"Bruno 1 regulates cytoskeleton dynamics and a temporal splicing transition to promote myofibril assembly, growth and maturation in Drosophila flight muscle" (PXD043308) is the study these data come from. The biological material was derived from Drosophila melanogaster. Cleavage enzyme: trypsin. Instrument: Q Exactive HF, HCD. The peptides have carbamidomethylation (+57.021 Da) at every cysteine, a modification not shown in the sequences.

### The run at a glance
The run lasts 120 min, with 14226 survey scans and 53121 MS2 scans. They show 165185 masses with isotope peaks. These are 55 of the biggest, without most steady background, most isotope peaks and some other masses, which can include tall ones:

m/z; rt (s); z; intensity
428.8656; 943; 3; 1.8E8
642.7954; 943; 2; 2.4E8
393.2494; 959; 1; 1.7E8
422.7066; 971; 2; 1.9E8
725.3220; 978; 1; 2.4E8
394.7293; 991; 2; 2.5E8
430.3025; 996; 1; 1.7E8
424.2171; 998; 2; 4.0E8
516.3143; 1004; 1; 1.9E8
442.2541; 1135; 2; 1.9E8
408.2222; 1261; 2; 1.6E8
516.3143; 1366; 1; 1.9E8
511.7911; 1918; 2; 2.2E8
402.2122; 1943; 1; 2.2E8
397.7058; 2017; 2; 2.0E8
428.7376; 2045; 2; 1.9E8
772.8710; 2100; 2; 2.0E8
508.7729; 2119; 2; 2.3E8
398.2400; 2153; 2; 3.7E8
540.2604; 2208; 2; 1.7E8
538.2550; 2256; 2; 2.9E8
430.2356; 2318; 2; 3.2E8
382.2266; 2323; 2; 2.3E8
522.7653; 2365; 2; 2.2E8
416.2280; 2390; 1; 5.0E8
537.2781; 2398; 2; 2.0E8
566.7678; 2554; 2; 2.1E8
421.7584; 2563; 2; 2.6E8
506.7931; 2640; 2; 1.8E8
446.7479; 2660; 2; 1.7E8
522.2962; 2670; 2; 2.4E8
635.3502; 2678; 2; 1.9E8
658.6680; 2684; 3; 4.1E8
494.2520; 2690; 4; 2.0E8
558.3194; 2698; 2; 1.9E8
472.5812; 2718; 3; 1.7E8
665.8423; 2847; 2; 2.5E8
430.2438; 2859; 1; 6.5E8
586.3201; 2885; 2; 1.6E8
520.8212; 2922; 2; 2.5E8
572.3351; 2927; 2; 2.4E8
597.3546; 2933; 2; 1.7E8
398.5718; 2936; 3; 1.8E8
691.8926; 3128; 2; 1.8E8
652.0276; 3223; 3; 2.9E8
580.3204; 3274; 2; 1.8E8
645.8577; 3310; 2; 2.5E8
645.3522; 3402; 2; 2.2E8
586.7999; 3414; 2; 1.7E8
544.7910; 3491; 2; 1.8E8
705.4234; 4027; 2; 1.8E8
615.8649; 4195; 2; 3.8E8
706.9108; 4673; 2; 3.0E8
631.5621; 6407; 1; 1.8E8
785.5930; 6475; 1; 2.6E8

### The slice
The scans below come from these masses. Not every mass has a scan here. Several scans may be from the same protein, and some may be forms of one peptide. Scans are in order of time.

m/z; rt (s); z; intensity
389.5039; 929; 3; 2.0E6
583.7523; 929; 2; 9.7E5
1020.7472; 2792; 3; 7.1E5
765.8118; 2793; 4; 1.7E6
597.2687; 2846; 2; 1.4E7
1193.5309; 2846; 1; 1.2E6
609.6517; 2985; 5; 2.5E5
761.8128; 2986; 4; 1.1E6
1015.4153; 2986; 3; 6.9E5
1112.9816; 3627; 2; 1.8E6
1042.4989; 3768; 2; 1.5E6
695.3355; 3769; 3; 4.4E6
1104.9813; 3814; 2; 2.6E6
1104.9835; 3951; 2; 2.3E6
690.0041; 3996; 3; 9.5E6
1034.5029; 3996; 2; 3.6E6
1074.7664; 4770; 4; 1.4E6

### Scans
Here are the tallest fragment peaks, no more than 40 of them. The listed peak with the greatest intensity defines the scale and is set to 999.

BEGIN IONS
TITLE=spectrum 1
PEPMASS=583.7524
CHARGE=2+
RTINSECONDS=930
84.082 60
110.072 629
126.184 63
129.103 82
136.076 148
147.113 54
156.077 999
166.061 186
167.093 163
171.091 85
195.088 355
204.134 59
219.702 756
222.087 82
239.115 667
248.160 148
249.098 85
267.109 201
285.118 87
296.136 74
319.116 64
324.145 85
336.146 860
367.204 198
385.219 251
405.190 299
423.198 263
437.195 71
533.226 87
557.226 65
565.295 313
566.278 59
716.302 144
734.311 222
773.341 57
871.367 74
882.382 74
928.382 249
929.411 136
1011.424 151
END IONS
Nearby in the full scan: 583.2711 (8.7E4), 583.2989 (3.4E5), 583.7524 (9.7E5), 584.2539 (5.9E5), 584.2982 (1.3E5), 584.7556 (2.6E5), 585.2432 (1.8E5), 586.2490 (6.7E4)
Putative IDs: {"THGHGQTYEH": "confident, 99%"}
From: Larval serum protein 1 alpha chain (Lsp1alpha, P11995)
Fragment assignments: 156.077 y1 | 239.115 b2 | 110.072 imm. H | 195.088 HG internal | 928.382 y8 | 734.311 y6 | 267.109 y2-H2O | 167.093 HG-CO internal | 1011.424 b9 | 136.076 imm. Y | 716.302 y6-H2O | 533.226 y9^2 | 285.118 y2 | 882.382 b8 | 296.136 b3 | 871.367 y7

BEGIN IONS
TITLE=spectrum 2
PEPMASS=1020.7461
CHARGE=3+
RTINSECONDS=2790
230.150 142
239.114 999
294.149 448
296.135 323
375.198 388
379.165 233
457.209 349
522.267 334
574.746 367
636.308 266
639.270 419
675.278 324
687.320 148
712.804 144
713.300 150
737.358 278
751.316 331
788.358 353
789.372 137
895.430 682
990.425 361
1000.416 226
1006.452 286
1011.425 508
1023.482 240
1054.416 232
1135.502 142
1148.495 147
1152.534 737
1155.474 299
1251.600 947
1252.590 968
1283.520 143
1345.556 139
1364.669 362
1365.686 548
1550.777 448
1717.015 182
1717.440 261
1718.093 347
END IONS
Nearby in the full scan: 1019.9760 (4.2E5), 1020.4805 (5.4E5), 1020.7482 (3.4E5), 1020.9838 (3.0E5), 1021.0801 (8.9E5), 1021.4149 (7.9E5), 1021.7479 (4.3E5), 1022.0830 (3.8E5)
Compared with scan 1, this peptide measures about 1893.73 Da heavier. The peaks in common include that scan's b2, b3 and b9.
Putative IDs: {"THGHGQTYEHEFGSM[Oxidation]YQTSDYMYM[Oxidation]K": "probable, 90%"}
From: Larval serum protein 1 alpha chain (Lsp1alpha, P11995)
Fragment assignments: 239.114 b2 | 1011.425 b9 | 294.149 y2 | 639.270 b11^2 | 574.746 b10^2 | 990.425 y8-CH4SO | 457.209 y3 | 751.316 y5 | 296.135 b3 | 1155.474 b20^2 | 1054.416 y8 | 713.300 b12^2 iso1 | 687.320 y5-CH4SO | 1148.495 b10 | 712.804 b12^2 | 230.150 y2-CH4SO | 1345.556 y10
Likely interfering peptide: VDM[Oxidation]QGQIVEQGTTNFGGNK, 2+, precursor 1019.98. Ions: 375.198 y4 | 522.267 y5 | 636.308 y6 | 675.278 b6 | 737.358 y7 | 788.358 b7 | 895.430 y9 | 1023.482 y10 | 1152.534 y11 | 1251.600 y12

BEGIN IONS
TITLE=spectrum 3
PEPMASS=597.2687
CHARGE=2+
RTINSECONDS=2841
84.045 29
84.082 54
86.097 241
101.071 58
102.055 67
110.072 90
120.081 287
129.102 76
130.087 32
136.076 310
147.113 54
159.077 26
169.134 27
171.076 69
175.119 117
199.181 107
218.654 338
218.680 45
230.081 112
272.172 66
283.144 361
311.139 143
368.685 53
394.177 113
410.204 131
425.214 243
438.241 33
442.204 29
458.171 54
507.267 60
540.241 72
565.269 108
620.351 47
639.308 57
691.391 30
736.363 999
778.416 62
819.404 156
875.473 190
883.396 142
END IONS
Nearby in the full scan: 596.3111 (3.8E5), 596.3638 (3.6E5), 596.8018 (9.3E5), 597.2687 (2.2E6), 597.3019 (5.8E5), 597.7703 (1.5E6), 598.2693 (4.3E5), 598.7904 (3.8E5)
Putative IDs: {"FYM[Oxidation]PVDYSR": "confident, 99%"}
From: Larval serum protein 1 alpha chain (Lsp1alpha, P11995)
Fragment assignments: 736.363 y6 | 283.144 a2 | 136.076 imm. Y | 120.081 imm. F | 425.214 y3 | 819.404 y7-CH4SO | 311.139 b2 | 883.396 y7 | 410.204 y7-CH4SO^2 | 175.119 y1 | 394.177 b3-CH4SO | 565.269 parent-CH4SO^2 | 540.241 y4 | 639.308 y5 | 458.171 b3 | 368.685 y6^2 | 442.204 y7^2

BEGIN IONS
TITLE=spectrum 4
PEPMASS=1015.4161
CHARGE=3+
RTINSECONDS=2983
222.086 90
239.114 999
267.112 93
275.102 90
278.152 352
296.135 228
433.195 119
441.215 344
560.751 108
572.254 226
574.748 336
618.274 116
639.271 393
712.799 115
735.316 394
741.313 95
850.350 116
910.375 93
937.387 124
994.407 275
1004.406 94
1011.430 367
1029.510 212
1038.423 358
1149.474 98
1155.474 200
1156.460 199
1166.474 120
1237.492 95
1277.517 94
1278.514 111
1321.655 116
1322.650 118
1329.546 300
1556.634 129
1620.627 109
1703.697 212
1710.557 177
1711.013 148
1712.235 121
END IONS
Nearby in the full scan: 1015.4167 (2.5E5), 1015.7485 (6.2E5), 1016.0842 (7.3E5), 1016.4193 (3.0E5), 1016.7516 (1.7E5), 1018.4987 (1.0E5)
Relative to scan 2, this peptide measures about 15.99 Da lighter. Shared peaks include scan 2's b2, b3, b9, b10^2, b11^2, b12^2 and b20^2. Moved by the same mass: scan 2's y2 to 278.152, y3 to 441.215, y5 to 735.316, y8 to 1038.423, y10 to 1329.546.
Putative IDs: {"THGHGQTYEHEFGSM[Oxidation]YQTSDYMYMK": "confident, 99%"}
From: Larval serum protein 1 alpha chain (Lsp1alpha, P11995)
Fragment assignments: 239.114 b2 | 735.316 y5 | 639.271 b11^2 | 1011.430 b9 | 1038.423 y8 | 278.152 y2 | 441.215 y3 | 574.748 b10^2 | 1329.546 y10 | 994.407 b9-NH3 | 296.135 b3 | 572.254 y4 | 1703.697 y14-CH4SO | 1155.474 b20^2 | 1556.634 y13-CH4SO | 937.387 y7 | 1166.474 y9 | 433.195 b4 | 618.274 b6 | 850.350 y6 | 712.799 b12^2 | 1278.514 b11 iso1 | 1620.627 y13 | 1149.474 y9-NH3 | 741.313 b13^2 | 1277.517 b11

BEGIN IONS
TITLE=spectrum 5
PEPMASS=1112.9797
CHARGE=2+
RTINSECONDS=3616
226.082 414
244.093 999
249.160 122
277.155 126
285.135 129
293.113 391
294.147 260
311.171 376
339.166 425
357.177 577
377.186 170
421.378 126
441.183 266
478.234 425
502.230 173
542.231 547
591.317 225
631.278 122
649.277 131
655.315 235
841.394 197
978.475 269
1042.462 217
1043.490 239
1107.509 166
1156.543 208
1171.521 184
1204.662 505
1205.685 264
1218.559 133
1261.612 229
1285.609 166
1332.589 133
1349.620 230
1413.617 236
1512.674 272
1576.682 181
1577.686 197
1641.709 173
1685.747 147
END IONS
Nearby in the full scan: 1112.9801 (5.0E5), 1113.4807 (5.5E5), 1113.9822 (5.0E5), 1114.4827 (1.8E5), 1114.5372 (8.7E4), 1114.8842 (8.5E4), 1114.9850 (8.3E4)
Putative IDs: {"ENIYEYNQESNWLTM[Oxidation]M[Oxidation]K": "confident, 99%"}
From: Larval serum protein 1 alpha chain (Lsp1alpha, P11995)
Fragment assignments: 244.093 b2 | 357.177 b3 | 542.231 y4 | 339.166 b3-H2O | 478.234 y4-CH4SO | 226.082 b2-H2O | 293.113 YE internal | 1512.674 y12-CH4SO | 978.475 y8-CH4SO | 441.183 y3 | 294.147 y2 | 1413.617 y11 | 655.315 y5 | 1349.620 y11-CH4SO | 591.317 y5-CH4SO | 1042.462 y8 | 841.394 y6 | 1577.686 y12 iso1 | 1171.521 y9 | 1576.682 y12 | 502.230 b4-H2O | 377.186 y3-CH4SO | 1107.509 y9-CH4SO | 649.277 b5 | 277.155 IY internal | 249.160 IY-CO internal | 631.278 b5-H2O

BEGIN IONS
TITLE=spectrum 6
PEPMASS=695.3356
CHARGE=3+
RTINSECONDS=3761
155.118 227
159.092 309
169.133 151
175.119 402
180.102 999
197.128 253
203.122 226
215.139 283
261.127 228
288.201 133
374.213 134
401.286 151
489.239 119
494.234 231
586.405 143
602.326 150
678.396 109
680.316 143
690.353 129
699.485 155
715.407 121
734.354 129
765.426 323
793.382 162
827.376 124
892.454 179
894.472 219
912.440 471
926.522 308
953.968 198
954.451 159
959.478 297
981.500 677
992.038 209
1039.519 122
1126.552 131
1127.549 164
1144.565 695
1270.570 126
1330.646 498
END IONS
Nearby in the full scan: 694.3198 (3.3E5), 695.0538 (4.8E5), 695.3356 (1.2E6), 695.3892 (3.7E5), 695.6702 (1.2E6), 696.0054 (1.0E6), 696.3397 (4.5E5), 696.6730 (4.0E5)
Putative IDs: {"LM[Oxidation]GLGEHWYSESNYILR": "confident, 99%"}
From: Larval serum protein 1 alpha chain (Lsp1alpha, P11995)
Fragment assignments: 1144.565 y9 | 981.500 y8 | 1330.646 y10 | 912.440 y15^2 | 175.119 y1 | 765.426 y6 | 159.092 imm. W | 197.128 b2-CH4SO | 261.127 b2 | 894.472 y7 | 1127.549 y9-H2O iso1 | 401.286 y3 | 374.213 y6-H2O^2 | 288.201 y2 | 1126.552 y9-H2O | 734.354 y11^2 | 690.353 b7-CH4SO | 678.396 y5

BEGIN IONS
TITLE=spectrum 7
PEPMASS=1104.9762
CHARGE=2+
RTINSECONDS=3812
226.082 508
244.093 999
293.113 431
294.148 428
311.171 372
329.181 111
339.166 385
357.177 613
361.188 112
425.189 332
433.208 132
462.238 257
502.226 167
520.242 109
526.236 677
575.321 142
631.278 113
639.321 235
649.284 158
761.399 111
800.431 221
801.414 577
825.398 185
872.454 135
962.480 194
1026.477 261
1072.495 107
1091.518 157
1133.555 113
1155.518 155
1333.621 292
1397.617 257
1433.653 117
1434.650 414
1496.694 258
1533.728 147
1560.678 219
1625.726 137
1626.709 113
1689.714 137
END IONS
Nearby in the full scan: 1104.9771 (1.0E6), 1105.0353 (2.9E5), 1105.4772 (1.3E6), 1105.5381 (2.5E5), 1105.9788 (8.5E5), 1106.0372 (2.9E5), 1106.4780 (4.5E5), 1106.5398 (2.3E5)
Compared with scan 5, this peptide measures about 16.01 Da lighter. Shared peaks include scan 5's b2, b3, b5 and y2. Moved by the same mass: that scan's y4 to 526.236, y5 to 639.321, y6 to 825.398, y8 to 1026.477, y9 to 1155.518.
Putative IDs: {"ENIYEYNQESNWLTMM[Oxidation]K": "probable, 85%"}
From: Larval serum protein 1 alpha chain (Lsp1alpha, P11995)
Fragment assignments: 244.093 b2 | 526.236 y4 | 357.177 b3 | 226.082 b2-H2O | 293.113 YE internal | 294.148 y2 | 339.166 b3-H2O | 425.189 y3 | 1333.621 y11-CH4SO | 1026.477 y8 | 462.238 y4-CH4SO | 1397.617 y11 | 639.321 y5 | 1560.678 y12 | 962.480 y8-CH4SO | 825.398 y6 | 502.226 b4-H2O | 649.284 b5 | 1091.518 y9-CH4SO | 1155.518 y9 | 575.321 y5-CH4SO | 1689.714 y13 | 1625.726 y13-CH4SO | 631.278 b5-H2O | 361.188 y3-CH4SO | 761.399 y6-CH4SO | 329.181 a3 | 520.242 b4

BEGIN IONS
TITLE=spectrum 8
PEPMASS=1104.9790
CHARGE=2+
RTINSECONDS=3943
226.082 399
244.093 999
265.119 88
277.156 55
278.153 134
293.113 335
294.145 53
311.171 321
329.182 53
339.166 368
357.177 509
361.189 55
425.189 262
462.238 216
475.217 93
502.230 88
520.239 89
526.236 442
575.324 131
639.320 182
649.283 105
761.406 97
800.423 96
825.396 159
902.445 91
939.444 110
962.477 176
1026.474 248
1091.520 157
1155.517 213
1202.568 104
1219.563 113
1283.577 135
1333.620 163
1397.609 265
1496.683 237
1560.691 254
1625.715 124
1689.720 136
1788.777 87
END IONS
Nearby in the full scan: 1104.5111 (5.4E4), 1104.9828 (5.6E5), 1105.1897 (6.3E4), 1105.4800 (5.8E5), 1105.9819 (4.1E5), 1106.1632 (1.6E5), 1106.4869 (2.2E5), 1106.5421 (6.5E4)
The same precursor as scan 7, but 2 min later. A modification may sit on another residue here, which would move the fragments between the two sites. The peaks in common include scan 7's y4, y5, y6, y8, y9, y11, y12 and y13.
Putative IDs: {"ENIYEYNQESNWLTM[Oxidation]MK": "likely, 70%", "ENIYEYNQESNWLTMM[Oxidation]K": "unlikely, 30%"}
The peaks do not settle the modification site.
From: Larval serum protein 1 alpha chain (Lsp1alpha, P11995)
Fragment assignments, taking the likeliest candidate: 244.093 b2 | 357.177 b3 | 526.236 y4 | 226.082 b2-H2O | 339.166 b3-H2O | 293.113 YE internal | 1397.609 y11 | 425.189 y3 | 1560.691 y12 | 1026.474 y8 | 1496.683 y12-CH4SO | 462.238 y4-CH4SO | 1155.517 y9 | 639.320 y5 | 962.477 y8-CH4SO | 1333.620 y11-CH4SO | 825.396 y6 | 1091.520 y9-CH4SO | 1689.720 y13 | 1283.577 y10 | 278.153 y2 | 575.324 y5-CH4SO | 1625.715 y13-CH4SO | 939.444 y7 | 649.283 b5 | 761.406 y6-CH4SO | 520.239 b4 | 265.119 YE-CO internal | 502.230 b4-H2O | 1788.777 y14-CH4SO | 361.189 y3-CH4SO | 277.156 IY internal | 329.182 a3

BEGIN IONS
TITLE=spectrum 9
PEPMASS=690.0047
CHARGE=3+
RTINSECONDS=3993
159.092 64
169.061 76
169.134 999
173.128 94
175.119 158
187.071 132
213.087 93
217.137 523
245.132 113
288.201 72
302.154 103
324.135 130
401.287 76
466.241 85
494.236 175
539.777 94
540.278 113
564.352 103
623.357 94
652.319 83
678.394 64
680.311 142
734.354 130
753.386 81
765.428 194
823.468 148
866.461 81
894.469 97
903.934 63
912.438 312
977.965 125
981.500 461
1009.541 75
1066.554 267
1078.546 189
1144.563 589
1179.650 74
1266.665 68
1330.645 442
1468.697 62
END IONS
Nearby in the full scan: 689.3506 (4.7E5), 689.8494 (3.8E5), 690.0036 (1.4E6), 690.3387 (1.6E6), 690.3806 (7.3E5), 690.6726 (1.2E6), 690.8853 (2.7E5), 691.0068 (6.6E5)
Compared with scan 6, this peptide measures about 15.99 Da lighter. The peaks in common include that scan's y5, y6, y7, y8, y9, y10, y11^2 and y15^2. Moved by the same mass: scan 6's b2 to 245.132.
Putative IDs: {"LMGLGEHWYSESNYILR": "confident, 99%"}
From: Larval serum protein 1 alpha chain (Lsp1alpha, P11995)
Fragment assignments: 1144.563 y9 | 217.137 a2 | 981.500 y8 | 1330.645 y10 | 912.438 y15^2 | 765.428 y6 | 175.119 y1 | 187.071 GE internal | 734.354 y11^2 | 977.965 y16^2 | 245.132 b2 | 302.154 b3 | 564.352 y4 | 894.469 y7 | 401.287 y3 | 169.061 GE-H2O internal | 288.201 y2 | 159.092 imm. W | 678.394 y5 | 903.934 y15-NH3^2

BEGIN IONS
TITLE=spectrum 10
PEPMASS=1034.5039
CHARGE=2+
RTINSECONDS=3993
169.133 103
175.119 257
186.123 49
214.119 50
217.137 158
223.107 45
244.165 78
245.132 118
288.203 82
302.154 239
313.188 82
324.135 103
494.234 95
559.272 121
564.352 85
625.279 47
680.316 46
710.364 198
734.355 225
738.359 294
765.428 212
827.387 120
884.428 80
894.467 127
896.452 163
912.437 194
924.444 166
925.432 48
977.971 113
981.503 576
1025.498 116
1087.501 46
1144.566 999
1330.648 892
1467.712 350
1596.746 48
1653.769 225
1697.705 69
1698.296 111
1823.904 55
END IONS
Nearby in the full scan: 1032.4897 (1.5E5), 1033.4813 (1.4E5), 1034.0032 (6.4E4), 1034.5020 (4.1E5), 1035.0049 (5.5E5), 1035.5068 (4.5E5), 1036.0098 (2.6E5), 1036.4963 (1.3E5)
Same neutral mass as scan 9, in a different charge state and at about the same time. Recurring here: scan 9's y6, y7, y8, y9, y10, y11^2, y15^2 and y16^2.
Putative IDs: {"LMGLGEHWYSESNYILR": "confident, 99%"}
From: Larval serum protein 1 alpha chain (Lsp1alpha, P11995)
Fragment assignments: 1144.566 y9 | 1330.648 y10 | 981.503 y8 | 1467.712 y11 | 738.359 b7 | 175.119 y1 | 302.154 b3 | 734.355 y11^2 | 1653.769 y13 | 765.428 y6 | 710.364 a7 | 912.437 y15^2 | 924.444 b8 | 896.452 a8 | 217.137 a2 | 894.467 y7 | 827.387 y13^2 | 245.132 b2 | 1025.498 parent-H2O^2 | 977.971 y16^2 | 564.352 y4 | 288.203 y2 | 1596.746 y12 | 1087.501 b9

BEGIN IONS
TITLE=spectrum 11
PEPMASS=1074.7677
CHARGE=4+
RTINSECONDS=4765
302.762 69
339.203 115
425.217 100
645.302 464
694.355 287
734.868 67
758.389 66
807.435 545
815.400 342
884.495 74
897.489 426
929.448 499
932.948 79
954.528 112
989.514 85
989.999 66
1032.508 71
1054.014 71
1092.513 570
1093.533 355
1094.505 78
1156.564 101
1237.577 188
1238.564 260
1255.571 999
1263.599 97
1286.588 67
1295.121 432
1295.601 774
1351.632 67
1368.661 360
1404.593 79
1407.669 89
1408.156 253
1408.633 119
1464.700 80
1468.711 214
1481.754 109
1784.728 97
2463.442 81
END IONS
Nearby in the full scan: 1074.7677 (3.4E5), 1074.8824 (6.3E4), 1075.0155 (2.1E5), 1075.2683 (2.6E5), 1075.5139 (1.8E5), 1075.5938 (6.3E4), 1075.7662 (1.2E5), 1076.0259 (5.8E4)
Putative IDs: {"LSHGLGEIPQFSWFHQIEM[Oxidation]GYDPQLIYYNGIGYSYR selected as M+1": "likely, 75%"}
From: Larval serum protein 1 alpha chain (Lsp1alpha, P11995), if the peptide is right
Fragment assignments: 1255.571 y10 | 1092.513 y9 | 807.435 b8 | 929.448 y8 | 645.302 y5 | 1295.121 b22^2 | 1368.661 y11 | 815.400 y7 | 694.355 b7 | 1238.564 y10-NH3 | 1237.577 b21^2 | 339.203 IPQ internal | 1481.754 y12 | 425.217 y3 | 1407.669 b24^2 | 989.514 b17^2 | 1464.700 y12-NH3 | 932.948 b16^2 | 1054.014 b18^2 | 1351.632 y11-NH3 | 1286.588 b22-NH3^2 | 758.389 y6

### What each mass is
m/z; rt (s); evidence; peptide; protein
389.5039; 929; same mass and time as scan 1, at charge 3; THGHGQTYEH; Lsp1alpha
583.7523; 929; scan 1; THGHGQTYEH; Lsp1alpha
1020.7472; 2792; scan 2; THGHGQTYEHEFGSM[Oxidation]YQTSDYMYM[Oxidation]K; Lsp1alpha
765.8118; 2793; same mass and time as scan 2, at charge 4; THGHGQTYEHEFGSM[Oxidation]YQTSDYMYM[Oxidation]K; Lsp1alpha
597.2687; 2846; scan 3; FYM[Oxidation]PVDYSR; Lsp1alpha
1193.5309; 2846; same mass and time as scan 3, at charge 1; FYM[Oxidation]PVDYSR; Lsp1alpha
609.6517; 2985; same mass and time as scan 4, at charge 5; THGHGQTYEHEFGSM[Oxidation]YQTSDYMYMK; Lsp1alpha
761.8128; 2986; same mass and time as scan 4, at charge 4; THGHGQTYEHEFGSM[Oxidation]YQTSDYMYMK; Lsp1alpha
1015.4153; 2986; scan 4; THGHGQTYEHEFGSM[Oxidation]YQTSDYMYMK; Lsp1alpha
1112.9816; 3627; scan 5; ENIYEYNQESNWLTM[Oxidation]M[Oxidation]K; Lsp1alpha
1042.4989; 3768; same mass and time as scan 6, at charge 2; LM[Oxidation]GLGEHWYSESNYILR; Lsp1alpha
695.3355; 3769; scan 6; LM[Oxidation]GLGEHWYSESNYILR; Lsp1alpha
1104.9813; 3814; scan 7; ENIYEYNQESNWLTMM[Oxidation]K; Lsp1alpha
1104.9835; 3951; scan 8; ENIYEYNQESNWLTM[Oxidation]MK (site uncertain); Lsp1alpha
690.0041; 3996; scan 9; LMGLGEHWYSESNYILR; Lsp1alpha
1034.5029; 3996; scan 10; LMGLGEHWYSESNYILR; Lsp1alpha
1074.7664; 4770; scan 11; LSHGLGEIPQFSWFHQIEM[Oxidation]GYDPQLIYYNGIGYSYR selected as M+1 (uncertain); Lsp1alpha, if the peptide is right

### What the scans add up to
- Scans 1, 2, 3, 4, 5, 6, 7, 8, 9 and 10: 5 peptides of Larval serum protein 1 alpha chain (Lsp1alpha, P11995). These scans cover residues 223-247, 257-290 and 295-303 of its 816 residues. Scan 11 may belong here too.